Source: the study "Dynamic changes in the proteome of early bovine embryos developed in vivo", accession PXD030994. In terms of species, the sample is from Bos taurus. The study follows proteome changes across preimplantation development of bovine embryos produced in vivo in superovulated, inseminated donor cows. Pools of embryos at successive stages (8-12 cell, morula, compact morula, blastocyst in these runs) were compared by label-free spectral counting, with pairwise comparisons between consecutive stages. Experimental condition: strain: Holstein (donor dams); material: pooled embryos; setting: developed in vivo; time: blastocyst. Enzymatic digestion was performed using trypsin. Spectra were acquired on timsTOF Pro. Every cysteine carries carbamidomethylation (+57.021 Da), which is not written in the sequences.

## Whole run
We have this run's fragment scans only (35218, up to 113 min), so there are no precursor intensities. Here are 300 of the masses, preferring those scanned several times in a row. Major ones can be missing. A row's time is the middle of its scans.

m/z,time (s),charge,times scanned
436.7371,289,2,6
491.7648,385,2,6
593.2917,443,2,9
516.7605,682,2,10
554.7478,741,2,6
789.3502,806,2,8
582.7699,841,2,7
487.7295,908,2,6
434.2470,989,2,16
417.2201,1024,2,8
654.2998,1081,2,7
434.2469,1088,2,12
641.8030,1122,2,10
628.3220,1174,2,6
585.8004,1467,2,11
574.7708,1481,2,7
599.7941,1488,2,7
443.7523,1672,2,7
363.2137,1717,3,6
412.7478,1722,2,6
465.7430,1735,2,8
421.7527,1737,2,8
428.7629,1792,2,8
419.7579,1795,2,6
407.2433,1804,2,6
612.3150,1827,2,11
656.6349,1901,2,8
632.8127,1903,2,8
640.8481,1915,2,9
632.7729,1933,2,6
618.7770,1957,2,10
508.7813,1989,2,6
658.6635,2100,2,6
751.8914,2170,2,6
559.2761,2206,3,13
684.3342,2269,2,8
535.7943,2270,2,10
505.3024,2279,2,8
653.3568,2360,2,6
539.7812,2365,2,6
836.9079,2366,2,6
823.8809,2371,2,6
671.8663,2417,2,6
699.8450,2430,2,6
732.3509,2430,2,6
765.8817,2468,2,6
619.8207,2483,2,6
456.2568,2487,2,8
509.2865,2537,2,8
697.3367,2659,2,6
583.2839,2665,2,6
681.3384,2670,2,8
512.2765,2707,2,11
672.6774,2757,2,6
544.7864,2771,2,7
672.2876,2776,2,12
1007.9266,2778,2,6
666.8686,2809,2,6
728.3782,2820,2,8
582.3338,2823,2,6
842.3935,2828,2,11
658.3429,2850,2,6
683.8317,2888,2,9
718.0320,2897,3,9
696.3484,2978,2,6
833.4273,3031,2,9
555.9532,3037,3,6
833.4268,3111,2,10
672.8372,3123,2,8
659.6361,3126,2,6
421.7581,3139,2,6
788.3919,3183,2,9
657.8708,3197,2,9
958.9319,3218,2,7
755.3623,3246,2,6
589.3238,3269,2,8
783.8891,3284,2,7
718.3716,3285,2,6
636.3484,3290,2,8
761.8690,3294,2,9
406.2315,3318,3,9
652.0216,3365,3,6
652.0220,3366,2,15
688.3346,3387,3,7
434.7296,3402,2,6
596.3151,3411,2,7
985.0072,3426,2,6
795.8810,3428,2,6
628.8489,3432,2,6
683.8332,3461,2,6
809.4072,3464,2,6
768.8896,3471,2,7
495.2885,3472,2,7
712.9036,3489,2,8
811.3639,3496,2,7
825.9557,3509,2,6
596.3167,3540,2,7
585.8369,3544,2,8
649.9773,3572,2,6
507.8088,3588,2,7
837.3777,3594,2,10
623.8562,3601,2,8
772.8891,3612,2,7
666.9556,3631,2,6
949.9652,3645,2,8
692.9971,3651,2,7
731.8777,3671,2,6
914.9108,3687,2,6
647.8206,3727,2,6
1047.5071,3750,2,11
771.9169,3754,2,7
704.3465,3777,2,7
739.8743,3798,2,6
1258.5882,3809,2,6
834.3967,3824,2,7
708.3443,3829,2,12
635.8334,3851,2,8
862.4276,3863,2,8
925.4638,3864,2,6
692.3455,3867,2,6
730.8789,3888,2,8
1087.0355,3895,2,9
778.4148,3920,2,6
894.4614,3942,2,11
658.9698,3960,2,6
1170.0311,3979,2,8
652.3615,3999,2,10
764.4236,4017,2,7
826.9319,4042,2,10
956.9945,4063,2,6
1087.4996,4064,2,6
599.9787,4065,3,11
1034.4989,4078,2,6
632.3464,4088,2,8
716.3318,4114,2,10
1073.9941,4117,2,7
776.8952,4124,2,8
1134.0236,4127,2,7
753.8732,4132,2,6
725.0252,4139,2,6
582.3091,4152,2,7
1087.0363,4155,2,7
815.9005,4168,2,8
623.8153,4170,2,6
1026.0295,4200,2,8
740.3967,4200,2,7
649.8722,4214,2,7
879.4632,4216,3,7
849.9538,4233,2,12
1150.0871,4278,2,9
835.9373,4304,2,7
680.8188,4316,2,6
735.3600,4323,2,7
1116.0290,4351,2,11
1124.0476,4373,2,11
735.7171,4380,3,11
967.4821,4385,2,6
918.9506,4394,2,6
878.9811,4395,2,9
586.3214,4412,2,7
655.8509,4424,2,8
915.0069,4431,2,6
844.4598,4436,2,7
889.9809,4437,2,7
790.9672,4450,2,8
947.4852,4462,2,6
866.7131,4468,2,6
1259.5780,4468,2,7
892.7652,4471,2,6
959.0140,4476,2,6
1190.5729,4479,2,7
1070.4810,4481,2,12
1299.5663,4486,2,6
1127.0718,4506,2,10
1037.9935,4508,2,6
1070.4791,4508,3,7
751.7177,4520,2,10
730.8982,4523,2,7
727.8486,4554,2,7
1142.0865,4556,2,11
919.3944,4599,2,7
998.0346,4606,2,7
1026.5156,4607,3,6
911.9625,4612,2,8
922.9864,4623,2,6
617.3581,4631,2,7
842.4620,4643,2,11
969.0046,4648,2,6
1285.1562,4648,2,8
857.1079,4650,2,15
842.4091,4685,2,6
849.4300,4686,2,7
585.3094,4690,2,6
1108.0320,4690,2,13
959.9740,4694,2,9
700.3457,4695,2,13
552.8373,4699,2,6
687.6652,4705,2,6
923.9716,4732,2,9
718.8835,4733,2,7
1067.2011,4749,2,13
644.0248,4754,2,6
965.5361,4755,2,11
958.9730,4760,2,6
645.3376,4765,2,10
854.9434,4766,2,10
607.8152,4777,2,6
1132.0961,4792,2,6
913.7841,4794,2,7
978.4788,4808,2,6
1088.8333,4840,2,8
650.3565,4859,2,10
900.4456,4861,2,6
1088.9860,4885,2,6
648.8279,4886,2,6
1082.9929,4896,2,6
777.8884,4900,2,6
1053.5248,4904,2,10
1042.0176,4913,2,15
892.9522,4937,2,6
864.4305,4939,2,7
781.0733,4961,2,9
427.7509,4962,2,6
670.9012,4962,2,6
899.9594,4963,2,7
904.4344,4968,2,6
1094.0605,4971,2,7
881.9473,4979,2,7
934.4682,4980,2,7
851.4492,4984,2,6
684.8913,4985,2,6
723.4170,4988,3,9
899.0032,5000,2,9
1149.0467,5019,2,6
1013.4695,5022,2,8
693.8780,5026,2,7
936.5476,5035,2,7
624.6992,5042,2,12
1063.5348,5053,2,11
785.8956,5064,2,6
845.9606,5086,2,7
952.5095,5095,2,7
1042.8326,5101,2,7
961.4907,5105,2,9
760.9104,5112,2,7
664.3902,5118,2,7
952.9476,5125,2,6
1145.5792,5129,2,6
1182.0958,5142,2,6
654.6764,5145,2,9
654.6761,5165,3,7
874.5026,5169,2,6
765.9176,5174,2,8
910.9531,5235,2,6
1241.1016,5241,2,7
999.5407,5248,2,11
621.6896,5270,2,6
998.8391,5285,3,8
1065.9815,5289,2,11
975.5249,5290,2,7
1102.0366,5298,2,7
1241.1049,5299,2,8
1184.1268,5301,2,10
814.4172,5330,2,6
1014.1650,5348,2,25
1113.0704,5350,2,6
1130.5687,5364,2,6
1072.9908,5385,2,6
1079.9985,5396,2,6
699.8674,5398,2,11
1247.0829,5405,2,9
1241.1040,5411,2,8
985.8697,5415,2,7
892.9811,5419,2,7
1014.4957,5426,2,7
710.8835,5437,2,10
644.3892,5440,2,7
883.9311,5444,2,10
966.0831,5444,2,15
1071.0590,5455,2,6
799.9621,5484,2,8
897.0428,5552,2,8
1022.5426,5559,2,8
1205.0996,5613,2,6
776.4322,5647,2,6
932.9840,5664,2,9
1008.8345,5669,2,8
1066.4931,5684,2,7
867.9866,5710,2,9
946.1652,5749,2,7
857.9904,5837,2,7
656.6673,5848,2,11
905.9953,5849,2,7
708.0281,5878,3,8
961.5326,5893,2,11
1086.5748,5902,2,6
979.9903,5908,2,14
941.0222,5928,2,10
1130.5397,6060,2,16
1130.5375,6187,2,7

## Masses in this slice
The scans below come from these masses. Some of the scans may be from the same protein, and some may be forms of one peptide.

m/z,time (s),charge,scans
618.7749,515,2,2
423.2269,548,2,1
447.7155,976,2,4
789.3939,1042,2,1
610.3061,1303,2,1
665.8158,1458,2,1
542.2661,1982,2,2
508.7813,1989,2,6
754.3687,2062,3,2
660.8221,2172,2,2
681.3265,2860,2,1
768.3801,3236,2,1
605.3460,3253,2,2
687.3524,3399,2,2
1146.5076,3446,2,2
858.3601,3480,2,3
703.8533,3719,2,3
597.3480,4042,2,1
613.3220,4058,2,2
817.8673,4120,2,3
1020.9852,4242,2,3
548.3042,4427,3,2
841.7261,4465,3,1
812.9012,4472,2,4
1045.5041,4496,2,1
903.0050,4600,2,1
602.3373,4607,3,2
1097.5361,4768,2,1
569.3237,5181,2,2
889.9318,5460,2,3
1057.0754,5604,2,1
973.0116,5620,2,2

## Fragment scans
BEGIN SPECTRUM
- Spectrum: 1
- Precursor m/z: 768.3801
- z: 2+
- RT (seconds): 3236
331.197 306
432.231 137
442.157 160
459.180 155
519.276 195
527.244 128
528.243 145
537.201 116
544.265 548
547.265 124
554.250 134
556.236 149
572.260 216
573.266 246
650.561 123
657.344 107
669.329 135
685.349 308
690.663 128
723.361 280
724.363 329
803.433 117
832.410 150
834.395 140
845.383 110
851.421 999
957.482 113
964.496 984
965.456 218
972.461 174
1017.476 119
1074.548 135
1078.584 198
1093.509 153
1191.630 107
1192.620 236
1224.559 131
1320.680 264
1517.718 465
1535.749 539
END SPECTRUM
Matches:
1. SQENILQGFSTPSK [almost certain, 99%]
Protein: Leucine zipper protein 1 (A0AAA9S794)
Assigned peaks:
m/z 851.42: y8+
m/z 964.50: y9+
m/z 544.27: a5+
m/z 685.35: b6+
m/z 331.20: y3+
m/z 723.36: y7+
m/z 1320.68: y12+
m/z 572.26: b5+
m/z 519.28: y5+
m/z 442.16: b4-NH3+
m/z 459.18: b4+
m/z 834.40: y8-NH3+
m/z 554.25: b5-H2O+
m/z 1017.48: b9+
m/z 1191.63: y11+

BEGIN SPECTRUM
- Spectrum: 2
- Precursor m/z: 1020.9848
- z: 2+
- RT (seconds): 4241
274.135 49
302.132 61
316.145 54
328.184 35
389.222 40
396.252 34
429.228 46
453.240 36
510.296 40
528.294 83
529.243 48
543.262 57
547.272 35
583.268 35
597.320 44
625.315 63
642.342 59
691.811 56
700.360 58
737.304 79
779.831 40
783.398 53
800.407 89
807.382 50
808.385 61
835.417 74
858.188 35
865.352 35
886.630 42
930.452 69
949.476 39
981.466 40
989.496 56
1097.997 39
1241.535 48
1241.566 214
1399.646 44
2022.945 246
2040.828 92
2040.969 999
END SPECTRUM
Matches:
1. VDSLLNGTFSAEM[Oxidation]LSSEPK [highly likely, 90%]
Protein: tRNA (adenine(58)-N(1))-methyltransferase non-catalytic subunit TRM6 (TRMT6, Q2T9V5)
Assigned peaks:
m/z 2040.97: parent+
m/z 1241.57: y11+
m/z 800.41: b8+
m/z 528.29: b5+
m/z 930.45: b9-NH3+
m/z 625.32: b6-NH3+
m/z 302.13: b3+
m/z 642.34: b6+
m/z 691.81: y13-NH3++
m/z 783.40: b8-NH3+
m/z 807.38: y7+
m/z 274.14: a3+
m/z 429.23: internal DSLL
m/z 1399.65: y13+
m/z 510.30: b5-H2O+
m/z 547.27: y5+

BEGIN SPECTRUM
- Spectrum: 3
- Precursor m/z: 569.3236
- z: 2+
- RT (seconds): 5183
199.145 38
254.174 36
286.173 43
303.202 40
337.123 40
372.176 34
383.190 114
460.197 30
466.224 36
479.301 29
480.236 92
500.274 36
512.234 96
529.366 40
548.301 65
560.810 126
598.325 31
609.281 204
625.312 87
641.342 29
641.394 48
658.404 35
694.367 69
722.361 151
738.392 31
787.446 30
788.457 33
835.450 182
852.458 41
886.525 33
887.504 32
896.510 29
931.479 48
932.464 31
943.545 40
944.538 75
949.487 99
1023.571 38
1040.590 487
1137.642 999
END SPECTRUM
Matches:
1. GVPEELLPGVK [more likely than not, 65%]
2. PPEGAAGVRRK [less likely, 20%]
Protein: Superkiller complex protein 8 (SKIC8, A0AAA9T068), if the peptide is right
Assigned peaks, assuming the first:
m/z 1137.64: parent+
m/z 835.45: b8+
m/z 560.81: parent-NH3++
m/z 383.19: b4+
m/z 512.23: b5+
m/z 625.31: b6+
m/z 286.17: y3-NH3+
m/z 303.20: y3+
m/z 738.39: b7+

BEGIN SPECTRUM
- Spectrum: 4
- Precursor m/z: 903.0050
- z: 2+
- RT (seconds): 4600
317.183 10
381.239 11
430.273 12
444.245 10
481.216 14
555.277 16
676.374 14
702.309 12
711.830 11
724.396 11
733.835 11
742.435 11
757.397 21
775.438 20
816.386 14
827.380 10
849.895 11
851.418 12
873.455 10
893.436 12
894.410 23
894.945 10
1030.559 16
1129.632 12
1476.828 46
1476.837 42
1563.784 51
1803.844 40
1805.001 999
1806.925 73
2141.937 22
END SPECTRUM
Matches:
1. LGASPLHVDLATLQELK [about even, 60%]
Protein: V-type proton ATPase subunit S1 (ATP6AP1, P40682), if the peptide is right
Assigned peaks:
m/z 1805.00: parent+
m/z 1476.84: y13+
m/z 775.44: b8+
m/z 1030.56: y9+
m/z 676.37: b7+
m/z 1129.63: y10+

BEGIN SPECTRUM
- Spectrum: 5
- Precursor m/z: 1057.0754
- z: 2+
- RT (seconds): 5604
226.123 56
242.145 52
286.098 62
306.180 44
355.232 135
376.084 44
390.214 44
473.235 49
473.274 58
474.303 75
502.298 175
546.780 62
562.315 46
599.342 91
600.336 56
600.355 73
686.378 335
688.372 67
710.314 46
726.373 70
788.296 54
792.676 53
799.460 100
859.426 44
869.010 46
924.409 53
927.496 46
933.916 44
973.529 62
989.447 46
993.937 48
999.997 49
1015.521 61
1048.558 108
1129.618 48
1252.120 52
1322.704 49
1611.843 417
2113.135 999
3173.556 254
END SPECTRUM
Matches:
1. IQIFPIDSAIDTISPLNQK [highly likely, 90%]
Protein: Protein phosphatase 1 regulatory subunit 21 (PPP1R21, A5D7H6)
Assigned peaks:
m/z 2113.14: parent+
m/z 1611.84: b15+
m/z 686.38: y6+
m/z 502.30: b4+
m/z 355.23: b3+
m/z 1048.56: parent-NH3++
m/z 799.46: y7+
m/z 599.34: y5+
m/z 474.30: a4+
m/z 1015.52: y9+
m/z 600.34: y11++
m/z 242.15: b2+
m/z 473.24: internal FPID
m/z 927.50: y17-H2O++

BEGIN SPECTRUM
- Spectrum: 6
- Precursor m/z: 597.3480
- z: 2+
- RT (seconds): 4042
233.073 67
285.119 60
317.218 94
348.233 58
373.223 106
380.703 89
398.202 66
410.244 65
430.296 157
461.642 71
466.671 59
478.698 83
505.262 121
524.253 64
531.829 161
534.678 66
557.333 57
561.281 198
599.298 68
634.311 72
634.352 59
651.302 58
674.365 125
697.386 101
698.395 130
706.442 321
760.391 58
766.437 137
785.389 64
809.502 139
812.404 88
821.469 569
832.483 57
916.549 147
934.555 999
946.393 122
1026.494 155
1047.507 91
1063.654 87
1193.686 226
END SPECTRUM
Matches:
1. MKLDYILGLK [almost certain, 99%]
Protein: Small ribosomal subunit protein uS4 (RPS9, A6QLG5)
Assigned peaks:
m/z 934.56: y8+
m/z 821.47: y7+
m/z 706.44: y6+
m/z 1193.69: parent+
m/z 531.83: y9++
m/z 430.30: y4+
m/z 916.55: y8-H2O+
m/z 505.26: internal LDYI
m/z 373.22: b3+
m/z 317.22: y3+
m/z 651.30: b5+

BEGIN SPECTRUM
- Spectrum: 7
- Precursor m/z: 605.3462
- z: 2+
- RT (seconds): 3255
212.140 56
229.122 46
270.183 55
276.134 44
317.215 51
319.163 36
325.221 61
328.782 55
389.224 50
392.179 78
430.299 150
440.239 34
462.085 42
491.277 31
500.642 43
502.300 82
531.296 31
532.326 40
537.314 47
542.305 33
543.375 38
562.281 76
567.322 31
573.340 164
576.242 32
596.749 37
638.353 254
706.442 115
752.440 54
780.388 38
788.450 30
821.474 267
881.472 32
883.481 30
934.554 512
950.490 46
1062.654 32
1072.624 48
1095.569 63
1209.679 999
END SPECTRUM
Against scan 6, this peptide measures about 16.00 Da heavier. Shared peaks include scan 6's y3+, y4+, y6+, y7+ and y8+. Moved by the same mass: that scan's b3+ to 389.22.
Matches:
1. M[Oxidation]KLDYILGLK [almost certain, 99%]
Protein: Small ribosomal subunit protein uS4 (RPS9, A6QLG5)
Assigned peaks:
m/z 1209.68: parent+
m/z 934.55: y8+
m/z 821.47: y7+
m/z 430.30: y4+
m/z 706.44: y6+
m/z 392.18: internal LDY
m/z 325.22: b3-CH4SO+
m/z 317.22: y3+
m/z 389.22: b3+
m/z 950.49: b8+
m/z 276.13: b2+
m/z 543.38: y5+
m/z 780.39: b6+
m/z 1062.65: y9+

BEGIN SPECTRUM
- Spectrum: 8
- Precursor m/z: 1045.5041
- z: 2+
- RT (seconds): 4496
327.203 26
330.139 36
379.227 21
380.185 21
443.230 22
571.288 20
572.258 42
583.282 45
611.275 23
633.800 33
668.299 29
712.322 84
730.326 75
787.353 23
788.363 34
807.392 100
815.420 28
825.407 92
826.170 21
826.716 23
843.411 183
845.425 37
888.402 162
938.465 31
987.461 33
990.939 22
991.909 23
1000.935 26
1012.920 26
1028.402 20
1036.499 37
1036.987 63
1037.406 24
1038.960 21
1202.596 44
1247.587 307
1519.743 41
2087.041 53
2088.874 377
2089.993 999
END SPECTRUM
Matches:
1. SQGGLEGTIPYVTTDYNFK [almost certain, 99%]
Protein: Polynucleotide 5'-hydroxyl-kinase NOL9 (NOL9, E1BPN0)
Assigned peaks:
m/z 2089.99: parent+
m/z 1247.59: y10+
m/z 843.41: b9+
m/z 888.40: y7+
m/z 825.41: b9-H2O+
m/z 712.32: b8-H2O+
m/z 730.33: b8+
m/z 1036.99: parent-NH3++
m/z 1202.60: b12+
m/z 572.26: b6+
m/z 1519.74: b15+
m/z 1036.50: parent-H2O++
m/z 330.14: b4+
m/z 987.46: y8+
m/z 668.30: y5-H2O+
m/z 815.42: a9+
m/z 787.35: y6+
m/z 611.28: b7-H2O+
m/z 443.23: b5+
m/z 571.29: y4+

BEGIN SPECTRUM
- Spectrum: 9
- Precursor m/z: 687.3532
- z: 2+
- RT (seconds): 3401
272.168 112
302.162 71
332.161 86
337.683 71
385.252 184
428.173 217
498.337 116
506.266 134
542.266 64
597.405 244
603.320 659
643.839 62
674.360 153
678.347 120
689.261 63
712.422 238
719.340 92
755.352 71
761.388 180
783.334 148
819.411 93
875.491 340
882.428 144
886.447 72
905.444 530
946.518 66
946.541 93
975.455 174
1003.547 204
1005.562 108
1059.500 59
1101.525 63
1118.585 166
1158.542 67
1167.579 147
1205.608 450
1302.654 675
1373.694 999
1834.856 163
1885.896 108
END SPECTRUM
Matches:
1. APSDGAYDVILPR [almost certain, 99%]
Protein: G-protein coupled receptor family C group 5 member C (GPRC5C, Q2YDG0)
Assigned peaks:
m/z 1373.69: parent+
m/z 1302.65: y12+
m/z 1205.61: y11+
m/z 875.49: y7+
m/z 597.41: y5+
m/z 712.42: y6+
m/z 428.17: b5+
m/z 1003.55: y9+
m/z 385.25: y3+
m/z 1118.59: y10+
m/z 678.35: parent-H2O++
m/z 498.34: y4+
m/z 272.17: y2+
m/z 946.54: y8+
Probably mixed in: LDAAM[Oxidation]AGHIYVSGSAPSFPR [z=3] - y4+ 506.27, y5+ 603.32, y6+ 674.36, y7+ 761.39, b8+ 783.33, y9+ 905.44

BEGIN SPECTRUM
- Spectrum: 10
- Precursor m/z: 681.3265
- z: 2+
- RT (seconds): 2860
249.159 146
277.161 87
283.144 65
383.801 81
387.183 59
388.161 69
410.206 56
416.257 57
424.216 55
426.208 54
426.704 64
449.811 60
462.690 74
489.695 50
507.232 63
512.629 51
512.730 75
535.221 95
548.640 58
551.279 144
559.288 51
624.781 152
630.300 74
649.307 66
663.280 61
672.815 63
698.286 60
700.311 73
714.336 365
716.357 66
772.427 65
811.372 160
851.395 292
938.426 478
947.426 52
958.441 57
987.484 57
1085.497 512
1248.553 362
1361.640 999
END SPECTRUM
Matches:
1. LYFSHYFQEK [almost certain, 99%]
Protein: NACHT, LRR and PYD domains-containing protein 9 (NLRP9, Q288C4)
Assigned peaks:
m/z 1361.64: parent+
m/z 1085.50: y8+
m/z 938.43: y7+
m/z 714.34: y5+
m/z 1248.55: y9+
m/z 851.40: y6+
m/z 811.37: b6+
m/z 624.78: y9++
m/z 249.16: a2+
m/z 551.28: y4+
m/z 535.22: internal YFSH
m/z 630.30: b5-H2O+
m/z 672.82: parent-NH3++
m/z 387.18: y3-NH3+
m/z 958.44: b7+
m/z 424.22: b3+
m/z 426.21: y6++

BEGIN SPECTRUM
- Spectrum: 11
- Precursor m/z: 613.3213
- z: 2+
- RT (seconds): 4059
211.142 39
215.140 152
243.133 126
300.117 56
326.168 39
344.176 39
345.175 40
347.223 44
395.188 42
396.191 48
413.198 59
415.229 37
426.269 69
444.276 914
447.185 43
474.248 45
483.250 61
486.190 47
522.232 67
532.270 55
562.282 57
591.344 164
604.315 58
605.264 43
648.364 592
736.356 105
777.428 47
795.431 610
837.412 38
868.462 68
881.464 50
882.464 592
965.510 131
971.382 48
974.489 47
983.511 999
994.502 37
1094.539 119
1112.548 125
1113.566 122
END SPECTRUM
Matches:
1. LETSFGFPLSK [almost certain, 99%]
Protein: NACHT, LRR and PYD domains-containing protein 9 (NLRP9, Q288C4)
Assigned peaks:
m/z 983.51: y9+
m/z 444.28: y4+
m/z 795.43: y7+
m/z 648.36: y6+
m/z 882.46: y8+
m/z 591.34: y5+
m/z 215.14: a2+
m/z 965.51: y9-H2O+
m/z 243.13: b2+
m/z 1112.55: y10+
m/z 1094.54: y10-H2O+
m/z 426.27: y4-H2O+
m/z 483.25: y9-H2O++
m/z 413.20: b4-H2O+
m/z 604.32: parent-H2O++
m/z 777.43: y7-H2O+
m/z 974.49: b9-H2O+
m/z 347.22: y3+
m/z 326.17: b3-H2O+
m/z 344.18: b3+
m/z 211.14: internal PL
m/z 415.23: internal GFPL

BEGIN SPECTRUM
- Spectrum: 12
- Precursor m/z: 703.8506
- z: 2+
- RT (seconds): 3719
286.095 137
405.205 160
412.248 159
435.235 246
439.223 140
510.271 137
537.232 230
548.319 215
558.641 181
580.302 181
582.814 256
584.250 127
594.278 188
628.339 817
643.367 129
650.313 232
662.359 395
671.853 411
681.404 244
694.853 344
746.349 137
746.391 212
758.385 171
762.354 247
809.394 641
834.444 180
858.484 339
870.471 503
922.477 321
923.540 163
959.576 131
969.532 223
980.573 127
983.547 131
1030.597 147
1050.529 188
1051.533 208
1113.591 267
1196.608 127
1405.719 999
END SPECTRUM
Matches:
1. GEGLQLM[Oxidation]NLM[Oxidation]LR [almost certain, 99%]
Protein: Beta-catenin-like protein 1 (CTNNBL1, O62703)
Assigned peaks:
m/z 809.39: y6+
m/z 671.85: parent-CH4SO++
m/z 662.36: y5+
m/z 694.85: parent-H2O++
m/z 858.48: y7-CH4SO+
m/z 922.48: y7+
m/z 435.24: y3+
m/z 548.32: y4+
m/z 1051.53: y8+ isotope
m/z 1050.53: y8+
m/z 580.30: b6-H2O+
m/z 405.21: y6++

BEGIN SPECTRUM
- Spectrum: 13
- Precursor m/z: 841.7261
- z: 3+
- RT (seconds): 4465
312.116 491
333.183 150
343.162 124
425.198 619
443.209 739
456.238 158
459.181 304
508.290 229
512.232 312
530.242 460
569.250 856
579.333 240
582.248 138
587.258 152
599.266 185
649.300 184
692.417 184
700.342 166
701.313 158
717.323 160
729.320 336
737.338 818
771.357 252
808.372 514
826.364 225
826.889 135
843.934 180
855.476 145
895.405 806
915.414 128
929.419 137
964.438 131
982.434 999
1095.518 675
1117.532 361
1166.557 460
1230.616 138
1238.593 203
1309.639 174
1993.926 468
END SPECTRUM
Matches:
1. [Acetyl]-AESLSGLGDSGAAGAAALSSASSETGTR [highly likely, 90%]
Protein: Scaffold attachment factor B (SAFB, A0AAF6DM79)
Assigned peaks:
m/z 982.43: y10+
m/z 569.25: b6-H2O+
m/z 737.34: y7+
m/z 895.41: y9+
m/z 443.21: b4+
m/z 1095.52: y11+
m/z 425.20: b4-H2O+
m/z 808.37: y8+
m/z 312.12: b3-H2O+
m/z 1993.93: y23+
m/z 1166.56: y12+
m/z 530.24: b5+
m/z 512.23: b5-H2O+
m/z 700.34: b7+
m/z 587.26: b6+
m/z 333.18: y3+

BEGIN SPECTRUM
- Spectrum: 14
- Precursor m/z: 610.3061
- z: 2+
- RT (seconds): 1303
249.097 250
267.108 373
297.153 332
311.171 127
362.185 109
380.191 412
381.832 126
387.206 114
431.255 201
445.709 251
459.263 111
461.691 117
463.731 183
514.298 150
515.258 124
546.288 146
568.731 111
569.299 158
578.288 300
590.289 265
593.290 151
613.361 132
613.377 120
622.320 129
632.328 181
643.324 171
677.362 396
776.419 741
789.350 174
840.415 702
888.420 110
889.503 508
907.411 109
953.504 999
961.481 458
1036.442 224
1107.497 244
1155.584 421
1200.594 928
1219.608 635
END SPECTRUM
Matches:
1. EHLYVM[Oxidation]VNAK [almost certain, 99%]
Protein: Methylosome subunit pICln (CLNS1A, Q1LZ90)
Assigned peaks:
m/z 953.50: y8+
m/z 776.42: y7-CH4SO+
m/z 840.42: y7+
m/z 1219.61: parent+
m/z 889.50: y8-CH4SO+
m/z 380.19: b3+
m/z 677.36: y6+
m/z 267.11: b2+
m/z 578.29: y5+
m/z 249.10: b2-H2O+
m/z 431.26: y4+
m/z 789.35: b6+
m/z 613.36: y6-CH4SO+
m/z 888.42: b7+
m/z 362.19: b3-H2O+

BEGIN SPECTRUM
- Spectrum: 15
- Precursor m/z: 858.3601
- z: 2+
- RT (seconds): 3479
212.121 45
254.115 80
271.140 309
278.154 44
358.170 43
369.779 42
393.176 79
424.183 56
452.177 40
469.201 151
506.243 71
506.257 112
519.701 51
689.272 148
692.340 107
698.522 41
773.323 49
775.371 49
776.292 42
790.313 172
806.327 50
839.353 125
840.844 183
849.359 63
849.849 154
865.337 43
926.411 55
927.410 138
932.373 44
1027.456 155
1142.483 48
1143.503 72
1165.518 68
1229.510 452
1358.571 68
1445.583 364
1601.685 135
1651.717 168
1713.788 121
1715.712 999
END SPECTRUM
Matches:
1. NGVSESDTSM[Oxidation]WLDMK [almost certain, 99%]
Protein: NACHT, LRR and PYD domains-containing protein 9 (NLRP9, Q288C4)
Assigned peaks:
m/z 1715.71: parent+
m/z 1229.51: y10+
m/z 1445.58: y12+
m/z 271.14: b3+
m/z 790.31: b8+
m/z 1027.46: y8+
m/z 849.85: parent-NH3++
m/z 469.20: b5-H2O+
m/z 689.27: b7+
m/z 1601.69: y14+
m/z 506.26: y4+
m/z 692.34: y5+
m/z 254.12: b3-NH3+
m/z 393.18: y3+
m/z 1358.57: y11+
m/z 1165.52: y10-CH4SO+
m/z 849.36: parent-H2O++
m/z 926.41: y7+
m/z 1142.48: y9+
m/z 278.15: y2+
m/z 358.17: b4+

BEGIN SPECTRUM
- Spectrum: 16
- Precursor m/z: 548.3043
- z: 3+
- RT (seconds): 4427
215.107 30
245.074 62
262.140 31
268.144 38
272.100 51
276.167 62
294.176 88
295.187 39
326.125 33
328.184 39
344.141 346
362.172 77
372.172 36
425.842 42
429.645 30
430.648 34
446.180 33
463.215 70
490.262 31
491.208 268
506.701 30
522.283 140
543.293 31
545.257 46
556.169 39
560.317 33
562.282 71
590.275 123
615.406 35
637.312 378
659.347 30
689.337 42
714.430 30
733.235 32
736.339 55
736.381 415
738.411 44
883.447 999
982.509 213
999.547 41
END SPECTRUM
Matches: not identified

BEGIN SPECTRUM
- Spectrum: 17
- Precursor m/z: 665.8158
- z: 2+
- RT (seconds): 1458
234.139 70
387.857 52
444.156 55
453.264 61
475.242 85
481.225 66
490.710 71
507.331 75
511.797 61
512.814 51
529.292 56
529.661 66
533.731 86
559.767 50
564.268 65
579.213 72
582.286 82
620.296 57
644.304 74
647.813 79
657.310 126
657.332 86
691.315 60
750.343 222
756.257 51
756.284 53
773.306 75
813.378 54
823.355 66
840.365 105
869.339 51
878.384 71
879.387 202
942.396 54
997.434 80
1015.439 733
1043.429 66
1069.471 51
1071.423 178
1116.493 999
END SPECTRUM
Matches:
1. TLTHEEEACLK [almost certain, 99%]
Protein: L-lactate dehydrogenase A chain (LDHA, P19858)
Assigned peaks:
m/z 1116.49: y9+
m/z 1015.44: y8+
m/z 1071.42: b9+
m/z 657.31: parent-NH3++
m/z 840.37: b7+
m/z 582.29: b5+
m/z 997.43: y8-H2O+
m/z 878.38: y7+
m/z 1043.43: a9+
m/z 564.27: b5-H2O+
m/z 620.30: y5+

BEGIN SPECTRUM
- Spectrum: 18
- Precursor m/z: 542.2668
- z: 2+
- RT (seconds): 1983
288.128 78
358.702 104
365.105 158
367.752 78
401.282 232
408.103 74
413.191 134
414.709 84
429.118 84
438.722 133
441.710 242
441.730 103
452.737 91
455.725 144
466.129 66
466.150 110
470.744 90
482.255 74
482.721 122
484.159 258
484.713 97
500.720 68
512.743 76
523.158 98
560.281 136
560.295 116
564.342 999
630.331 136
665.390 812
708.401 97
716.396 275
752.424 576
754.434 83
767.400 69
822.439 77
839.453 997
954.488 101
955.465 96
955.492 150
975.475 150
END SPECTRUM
Matches:
1. EDSSTYLLR [almost certain, 99%]
Protein: CD48 molecule (CD48, Q2KHZ6)
Assigned peaks:
m/z 564.34: y4+
m/z 839.45: y7+
m/z 665.39: y5+
m/z 752.42: y6+
m/z 401.28: y3+
m/z 954.49: y8+

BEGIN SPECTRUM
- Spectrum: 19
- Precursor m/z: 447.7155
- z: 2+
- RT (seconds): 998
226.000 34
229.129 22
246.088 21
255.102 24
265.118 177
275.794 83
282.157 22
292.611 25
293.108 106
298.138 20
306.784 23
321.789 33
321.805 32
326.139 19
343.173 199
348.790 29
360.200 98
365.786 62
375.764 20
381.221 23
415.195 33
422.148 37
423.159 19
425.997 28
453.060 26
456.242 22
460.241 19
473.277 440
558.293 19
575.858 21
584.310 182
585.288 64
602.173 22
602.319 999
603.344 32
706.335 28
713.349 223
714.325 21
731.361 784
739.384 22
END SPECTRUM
Matches:
1. YEIEGQR [about even, 50%]
2. YEEIGQR [less likely, 20%]
Protein: SH3 domain-containing YSC84-like protein 1 (SH3YL1, Q3SZ01), if the peptide is right
Assigned peaks, assuming the first:
m/z 602.32: y5+
m/z 731.36: y6+
m/z 713.35: y6-H2O+
m/z 343.17: y3-NH3+
m/z 584.31: y5-H2O+
m/z 265.12: a2+
m/z 293.11: b2+
m/z 360.20: y3+
m/z 585.29: y5-NH3+

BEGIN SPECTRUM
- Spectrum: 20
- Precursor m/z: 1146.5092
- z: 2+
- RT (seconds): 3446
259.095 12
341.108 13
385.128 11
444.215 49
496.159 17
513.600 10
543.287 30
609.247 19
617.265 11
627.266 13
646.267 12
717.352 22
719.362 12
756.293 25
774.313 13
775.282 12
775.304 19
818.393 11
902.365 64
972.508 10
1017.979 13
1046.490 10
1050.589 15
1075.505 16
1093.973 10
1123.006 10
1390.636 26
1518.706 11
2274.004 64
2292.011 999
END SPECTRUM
Matches:
1. EEGSELEQPFAQETSSVGPDR [highly likely, 90%]
Protein: Scaffold attachment factor B (SAFB, A0AAF6DM79)
Assigned peaks:
m/z 2292.01: parent+
m/z 902.37: b8+
m/z 444.22: y4+
m/z 543.29: y5+
m/z 1390.64: y13+
m/z 756.29: b7-H2O+
m/z 717.35: y7+
m/z 1075.51: y10+
m/z 627.27: b6-H2O+
m/z 774.31: b7+
m/z 259.10: b2+
m/z 818.39: y8+
m/z 385.13: b4-H2O+
m/z 1518.71: y14+

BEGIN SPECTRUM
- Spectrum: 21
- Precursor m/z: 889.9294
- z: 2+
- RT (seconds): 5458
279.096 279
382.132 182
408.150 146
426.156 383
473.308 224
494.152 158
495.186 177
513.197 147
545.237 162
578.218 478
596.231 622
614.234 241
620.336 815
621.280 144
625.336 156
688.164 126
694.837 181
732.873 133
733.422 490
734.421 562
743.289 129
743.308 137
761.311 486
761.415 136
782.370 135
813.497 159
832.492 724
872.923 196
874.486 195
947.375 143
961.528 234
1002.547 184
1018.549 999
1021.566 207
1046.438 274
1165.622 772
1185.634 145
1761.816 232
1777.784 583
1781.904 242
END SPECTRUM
Matches:
1. DYFSTFGEVLM[Oxidation]VQVK [almost certain, 99%]
Protein: TAR DNA-binding protein 43 (TARDBP, G3MX91)
Assigned peaks:
m/z 1018.55: y9+
m/z 620.34: y5+
m/z 1165.62: y10+
m/z 832.49: y7+
m/z 596.23: b5-H2O+
m/z 733.42: y6+
m/z 761.31: b6+
m/z 426.16: b3+
m/z 279.10: b2+
m/z 1046.44: b9+
m/z 614.23: b5+
m/z 961.53: y8+
m/z 473.31: y4+
m/z 495.19: b4-H2O+
m/z 513.20: b4+
m/z 408.15: b3-H2O+
m/z 947.38: b8+
m/z 743.31: b6-H2O+

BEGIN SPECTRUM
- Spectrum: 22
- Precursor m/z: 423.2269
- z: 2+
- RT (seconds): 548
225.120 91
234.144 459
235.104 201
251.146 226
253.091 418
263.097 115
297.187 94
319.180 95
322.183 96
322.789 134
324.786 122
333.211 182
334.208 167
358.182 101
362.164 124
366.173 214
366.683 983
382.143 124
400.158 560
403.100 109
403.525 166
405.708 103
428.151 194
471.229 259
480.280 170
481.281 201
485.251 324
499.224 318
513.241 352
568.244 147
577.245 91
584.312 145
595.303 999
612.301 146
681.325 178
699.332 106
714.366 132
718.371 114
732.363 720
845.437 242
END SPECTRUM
Matches:
1. LHDFVSK [almost certain, 99%]
Protein: Rac GTPase-activating protein 1 (RACGAP1, E1BJP2)
Assigned peaks:
m/z 595.30: y5+
m/z 366.68: y6++
m/z 732.36: y6+
m/z 400.16: internal HDF
m/z 234.14: y2+
m/z 253.09: internal HD
m/z 513.24: b4+
m/z 499.22: internal HDFV
m/z 251.15: b2+
m/z 366.17: b3+
m/z 333.21: y3+
m/z 681.33: b6-H2O+
m/z 480.28: y4+
m/z 612.30: b5+
m/z 584.31: a5+
m/z 699.33: b6+

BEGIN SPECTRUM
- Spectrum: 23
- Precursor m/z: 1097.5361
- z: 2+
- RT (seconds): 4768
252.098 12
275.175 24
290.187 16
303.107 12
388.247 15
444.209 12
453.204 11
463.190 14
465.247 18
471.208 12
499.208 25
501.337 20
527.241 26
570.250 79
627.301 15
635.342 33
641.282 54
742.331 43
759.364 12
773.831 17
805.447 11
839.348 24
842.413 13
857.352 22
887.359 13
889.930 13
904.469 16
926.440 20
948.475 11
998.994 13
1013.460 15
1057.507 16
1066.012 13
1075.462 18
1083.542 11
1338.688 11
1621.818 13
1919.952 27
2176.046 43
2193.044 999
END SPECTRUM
Matches:
1. DTGGPAAATDSDPNIYFLIQK [highly likely, 90%]
Protein: BEN domain containing 3 (BEND3, E1BHG2)
Assigned peaks:
m/z 570.25: b7+
m/z 641.28: b8+
m/z 742.33: b9+
m/z 499.21: b6+
m/z 839.35: b10-H2O+
m/z 275.18: y2+
m/z 857.35: b10+
m/z 501.34: y4+
m/z 388.25: y3+

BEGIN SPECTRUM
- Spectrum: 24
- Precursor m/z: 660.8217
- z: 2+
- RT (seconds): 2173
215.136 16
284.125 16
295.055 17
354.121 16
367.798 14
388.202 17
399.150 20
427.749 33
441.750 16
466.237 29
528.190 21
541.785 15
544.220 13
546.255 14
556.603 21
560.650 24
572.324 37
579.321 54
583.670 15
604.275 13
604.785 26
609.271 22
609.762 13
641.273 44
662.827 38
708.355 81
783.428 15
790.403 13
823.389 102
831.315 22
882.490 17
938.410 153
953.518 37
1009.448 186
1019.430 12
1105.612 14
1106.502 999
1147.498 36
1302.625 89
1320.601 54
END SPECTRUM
Matches:
1. LTPADDELYQR [almost certain, 99%]
Protein: NADH dehydrogenase [ubiquinone] 1 alpha subcomplex assembly factor 3 (NDUFAF3, Q2HJI2)
Assigned peaks:
m/z 1106.50: y9+
m/z 1009.45: y8+
m/z 938.41: y7+
m/z 823.39: y6+
m/z 708.36: y5+
m/z 579.32: y4+
m/z 641.27: internal PADDEL
m/z 466.24: y3+
m/z 528.19: internal PADDE
m/z 399.15: internal PADD
m/z 215.14: b2+
m/z 604.28: y10++

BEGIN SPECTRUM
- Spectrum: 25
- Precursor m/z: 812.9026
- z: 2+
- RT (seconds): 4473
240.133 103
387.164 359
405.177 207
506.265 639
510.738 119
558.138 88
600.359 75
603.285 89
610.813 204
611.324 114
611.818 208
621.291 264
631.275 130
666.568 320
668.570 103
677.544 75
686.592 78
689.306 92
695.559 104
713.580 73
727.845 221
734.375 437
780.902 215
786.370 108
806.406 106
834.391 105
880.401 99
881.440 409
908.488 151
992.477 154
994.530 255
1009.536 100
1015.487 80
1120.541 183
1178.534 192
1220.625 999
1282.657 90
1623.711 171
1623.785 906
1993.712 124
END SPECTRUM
Matches:
1. GISM[Oxidation]PELFLDPAYR [almost certain, 99%]
Protein: Carnitine O-palmitoyltransferase 2, mitochondrial (CPT2, Q2KJB7)
Assigned peaks:
m/z 1220.63: y10+
m/z 506.27: y4+
m/z 734.38: y6+
m/z 881.44: y7+
m/z 387.16: b4-H2O+
m/z 621.29: y5+
m/z 994.53: y8+
m/z 727.85: y12++
m/z 780.90: parent-CH4SO++
m/z 405.18: b4+
m/z 610.81: y10++
m/z 631.28: b6+
m/z 240.13: b3-H2O+
m/z 603.29: y5-H2O+

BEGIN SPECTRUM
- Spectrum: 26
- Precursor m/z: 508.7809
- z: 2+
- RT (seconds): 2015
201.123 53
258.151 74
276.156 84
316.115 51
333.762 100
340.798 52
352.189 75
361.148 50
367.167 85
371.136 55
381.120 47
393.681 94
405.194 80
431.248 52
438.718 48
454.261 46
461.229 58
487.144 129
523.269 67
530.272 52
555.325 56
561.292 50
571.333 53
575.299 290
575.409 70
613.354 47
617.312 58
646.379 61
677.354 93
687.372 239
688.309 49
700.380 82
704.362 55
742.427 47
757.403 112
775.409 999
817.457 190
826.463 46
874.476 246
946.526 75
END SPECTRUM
Matches:
1. AAVSLLGEEK [almost certain, 99%]
Protein: Receptor expression-enhancing protein 5 (REEP5, Q29RM3)
Assigned peaks:
m/z 775.41: y7+
m/z 575.30: y5+
m/z 874.48: y8+
m/z 757.40: y7-H2O+
m/z 276.16: y2+
m/z 405.19: y3+
m/z 201.12: internal SL

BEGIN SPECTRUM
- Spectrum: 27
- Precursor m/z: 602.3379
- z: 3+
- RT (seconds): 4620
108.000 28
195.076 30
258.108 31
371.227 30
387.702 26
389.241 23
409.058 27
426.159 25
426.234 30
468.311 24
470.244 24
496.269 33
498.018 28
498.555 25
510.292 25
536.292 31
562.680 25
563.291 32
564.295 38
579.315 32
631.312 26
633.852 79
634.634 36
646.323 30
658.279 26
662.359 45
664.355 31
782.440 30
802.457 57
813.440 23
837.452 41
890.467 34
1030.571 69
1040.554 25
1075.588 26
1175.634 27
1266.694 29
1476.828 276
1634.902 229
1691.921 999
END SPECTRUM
Matches:
1. LGASPLHVDLATLQELK [almost certain, 99%]
Protein: V-type proton ATPase subunit S1 (ATP6AP1, P40682)
Assigned peaks:
m/z 1691.92: y16+
m/z 1476.83: y13+
m/z 1634.90: y15+
m/z 633.85: y11++
m/z 1030.57: y9+
m/z 802.46: y7+
m/z 837.45: y16-H2O++
m/z 890.47: b9+
m/z 579.32: b12-H2O++
m/z 258.11: internal QE
m/z 371.23: y3-H2O+
m/z 782.44: y14++
m/z 426.23: b5+
m/z 1266.69: y11+
m/z 1175.63: b12+
m/z 389.24: y3+

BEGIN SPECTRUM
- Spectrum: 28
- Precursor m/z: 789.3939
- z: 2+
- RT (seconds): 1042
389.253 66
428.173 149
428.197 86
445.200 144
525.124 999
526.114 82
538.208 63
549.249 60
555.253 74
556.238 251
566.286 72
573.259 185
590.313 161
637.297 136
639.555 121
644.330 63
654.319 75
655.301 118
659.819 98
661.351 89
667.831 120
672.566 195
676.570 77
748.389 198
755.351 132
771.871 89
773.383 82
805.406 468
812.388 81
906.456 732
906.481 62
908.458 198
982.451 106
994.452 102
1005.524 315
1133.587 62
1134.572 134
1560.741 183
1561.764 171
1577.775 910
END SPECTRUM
Matches:
1. ATANSQVTGSANSTLR [almost certain, 99%]
Protein: G-protein coupled receptor family C group 5 member C (GPRC5C, Q2YDG0)
Assigned peaks:
m/z 1577.78: parent+
m/z 906.46: y9+
m/z 805.41: y8+
m/z 1005.52: y10+
m/z 556.24: b6-NH3+
m/z 748.39: y7+
m/z 573.26: b6+
m/z 590.31: y5+
m/z 428.17: b5-NH3+
m/z 445.20: b5+
m/z 667.83: y13++
m/z 655.30: b7-NH3+
m/z 661.35: y6+
m/z 812.39: b9-H2O+
m/z 654.32: b7-H2O+
m/z 555.25: b6-H2O+
m/z 389.25: y3+
m/z 644.33: y6-NH3+
m/z 1133.59: y11+

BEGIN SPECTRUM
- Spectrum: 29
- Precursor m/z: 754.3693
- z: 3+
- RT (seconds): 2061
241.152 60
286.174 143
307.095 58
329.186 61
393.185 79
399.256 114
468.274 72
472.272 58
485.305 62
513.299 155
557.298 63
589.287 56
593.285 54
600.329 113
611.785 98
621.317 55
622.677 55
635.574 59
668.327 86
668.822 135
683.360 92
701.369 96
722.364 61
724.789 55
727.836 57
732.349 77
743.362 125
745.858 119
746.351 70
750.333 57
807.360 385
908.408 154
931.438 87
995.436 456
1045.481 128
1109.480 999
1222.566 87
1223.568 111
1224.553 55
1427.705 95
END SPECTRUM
Matches: unidentified

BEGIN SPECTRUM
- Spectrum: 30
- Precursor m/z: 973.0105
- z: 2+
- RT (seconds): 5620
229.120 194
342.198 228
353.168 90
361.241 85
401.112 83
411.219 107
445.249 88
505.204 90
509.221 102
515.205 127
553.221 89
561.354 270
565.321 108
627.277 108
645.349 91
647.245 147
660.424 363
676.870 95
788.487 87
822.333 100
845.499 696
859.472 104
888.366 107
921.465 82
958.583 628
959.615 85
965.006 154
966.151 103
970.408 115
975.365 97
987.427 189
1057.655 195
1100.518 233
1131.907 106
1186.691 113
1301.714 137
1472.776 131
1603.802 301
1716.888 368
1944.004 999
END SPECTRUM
Matches:
1. EVLMGNDEVIGQVLSTLK [almost certain, 99%]
Protein: V-type proton ATPase subunit S1 (ATP6AP1, P40682)
Assigned peaks:
m/z 845.50: y8+
m/z 958.58: y9+
m/z 1716.89: y16+
m/z 660.42: y6+
m/z 1603.80: y15+
m/z 561.35: y5+
m/z 1100.52: b10+
m/z 342.20: b3+
m/z 1057.66: y10+
m/z 987.43: b9+
m/z 1301.71: y12+
m/z 1472.78: y14+
m/z 970.41: b9-NH3+
m/z 1186.69: y11+
m/z 627.28: b6-NH3+
m/z 888.37: b8+
m/z 788.49: y7+
m/z 361.24: y3+

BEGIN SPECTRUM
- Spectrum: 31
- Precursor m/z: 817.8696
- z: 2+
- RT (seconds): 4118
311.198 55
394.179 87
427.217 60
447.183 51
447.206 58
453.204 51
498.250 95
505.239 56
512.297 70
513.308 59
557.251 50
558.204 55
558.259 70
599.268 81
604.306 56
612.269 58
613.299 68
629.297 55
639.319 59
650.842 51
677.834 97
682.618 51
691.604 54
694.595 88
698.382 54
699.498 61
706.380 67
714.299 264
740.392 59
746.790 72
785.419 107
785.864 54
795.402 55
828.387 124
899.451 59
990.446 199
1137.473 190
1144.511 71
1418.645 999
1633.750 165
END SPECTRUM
Matches:
1. ESPLAM[Oxidation]YIDSYSSR [highly likely, 90%]
Protein: NADH dehydrogenase [ubiquinone] 1 alpha subcomplex assembly factor 3 (NDUFAF3, Q2HJI2)
Assigned peaks:
m/z 1418.65: y12+
m/z 714.30: y6+
m/z 990.45: y8+
m/z 1137.47: y9+
m/z 498.25: b5+
m/z 599.27: y5+
m/z 1144.51: y10-CH4SO+
m/z 427.22: b4+
m/z 785.86: parent-CH4SO++

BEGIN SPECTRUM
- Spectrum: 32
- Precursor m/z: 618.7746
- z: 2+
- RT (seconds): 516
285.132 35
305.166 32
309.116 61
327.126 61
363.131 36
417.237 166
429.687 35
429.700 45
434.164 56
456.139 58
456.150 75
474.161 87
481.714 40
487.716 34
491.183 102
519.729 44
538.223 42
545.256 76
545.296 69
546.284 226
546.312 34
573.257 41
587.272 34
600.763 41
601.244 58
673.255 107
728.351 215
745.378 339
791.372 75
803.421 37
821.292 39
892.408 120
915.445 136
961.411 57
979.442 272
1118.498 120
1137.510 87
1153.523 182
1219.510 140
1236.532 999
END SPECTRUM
Matches:
1. EQSM[Oxidation]QAELER [almost certain, 99%]
Protein: Scaffold attachment factor B (SAFB, A0AAF6DM79)
Assigned peaks:
m/z 745.38: y6+
m/z 979.44: y8+
m/z 546.28: y4+
m/z 728.35: y6-NH3+
m/z 417.24: y3+
m/z 915.45: y8-CH4SO+
m/z 892.41: y7+
m/z 673.26: b6-H2O+
m/z 474.16: b4-H2O+
m/z 327.13: b3-H2O+
m/z 434.16: internal SM[Oxidation]QA
m/z 481.71: y8-NH3++
m/z 363.13: internal QSM[Oxidation]

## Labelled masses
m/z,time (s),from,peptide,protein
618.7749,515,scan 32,EQSM[Oxidation]QAELER,SAFB
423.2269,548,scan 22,LHDFVSK,RACGAP1
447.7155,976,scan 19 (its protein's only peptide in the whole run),YEIEGQR (uncertain),"SH3YL1, if the peptide is right (rests on one peptide)"
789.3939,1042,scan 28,ATANSQVTGSANSTLR,GPRC5C
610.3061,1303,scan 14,EHLYVM[Oxidation]VNAK,CLNS1A
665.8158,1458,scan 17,TLTHEEEACLK,LDHA
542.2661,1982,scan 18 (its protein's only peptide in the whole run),EDSSTYLLR,CD48 (rests on one peptide)
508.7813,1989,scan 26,AAVSLLGEEK,REEP5
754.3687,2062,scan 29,unknown,-
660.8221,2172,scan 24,LTPADDELYQR,NDUFAF3
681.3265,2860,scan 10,LYFSHYFQEK,NLRP9
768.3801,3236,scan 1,SQENILQGFSTPSK,Leucine zipper protein 1 (A0AAA9S794)
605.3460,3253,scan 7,M[Oxidation]KLDYILGLK,RPS9
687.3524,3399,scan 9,APSDGAYDVILPR,GPRC5C
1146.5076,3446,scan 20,EEGSELEQPFAQETSSVGPDR,SAFB
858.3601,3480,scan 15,NGVSESDTSM[Oxidation]WLDMK,NLRP9
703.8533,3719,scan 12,GEGLQLM[Oxidation]NLM[Oxidation]LR,CTNNBL1
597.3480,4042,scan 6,MKLDYILGLK,RPS9
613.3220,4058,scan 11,LETSFGFPLSK,NLRP9
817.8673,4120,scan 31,ESPLAM[Oxidation]YIDSYSSR,NDUFAF3
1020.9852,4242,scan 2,VDSLLNGTFSAEM[Oxidation]LSSEPK,TRMT6
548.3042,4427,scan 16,unknown,-
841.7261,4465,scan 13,[Acetyl]-AESLSGLGDSGAAGAAALSSASSETGTR,SAFB
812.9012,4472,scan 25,GISM[Oxidation]PELFLDPAYR,CPT2
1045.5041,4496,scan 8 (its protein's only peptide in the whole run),SQGGLEGTIPYVTTDYNFK,NOL9 (rests on one peptide)
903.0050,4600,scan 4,LGASPLHVDLATLQELK (uncertain),"ATP6AP1, if the peptide is right"
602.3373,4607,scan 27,LGASPLHVDLATLQELK,ATP6AP1
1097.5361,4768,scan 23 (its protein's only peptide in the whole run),DTGGPAAATDSDPNIYFLIQK,BEND3 (rests on one peptide)
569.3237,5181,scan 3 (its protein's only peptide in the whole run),GVPEELLPGVK (uncertain),"SKIC8, if the peptide is right (rests on one peptide)"
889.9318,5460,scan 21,DYFSTFGEVLM[Oxidation]VQVK,TARDBP
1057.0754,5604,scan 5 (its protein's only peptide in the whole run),IQIFPIDSAIDTISPLNQK,PPP1R21 (rests on one peptide)
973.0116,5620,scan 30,EVLMGNDEVIGQVLSTLK,ATP6AP1

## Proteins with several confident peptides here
- Scans 9 and 28: 2 peptides of G-protein coupled receptor family C group 5 member C (GPRC5C, Q2YDG0). These scans cover residues 382-410 of its 442 residues.
- Scans 10, 11 and 15: 3 peptides of NACHT, LRR and PYD domains-containing protein 9 (NLRP9, Q288C4). These scans cover residues 309-318, 422-436 and 511-521 of its 996 residues.
- Scans 13, 20 and 32: 3 peptides of Scaffold attachment factor B (SAFB, A0AAF6DM79). These scans cover residues 60-87, 290-310 and 687-696 of its 961 residues.
- Scans 24 and 31: 2 peptides of NADH dehydrogenase [ubiquinone] 1 alpha subcomplex assembly factor 3 (NDUFAF3, Q2HJI2). These scans cover residues 34-44 and 53-66 of its 184 residues.
- Scans 27 and 30: 2 peptides of V-type proton ATPase subunit S1 (ATP6AP1, P40682). These scans cover residues 149-165 and 191-208 of its 468 residues. Scan 4 may belong here too.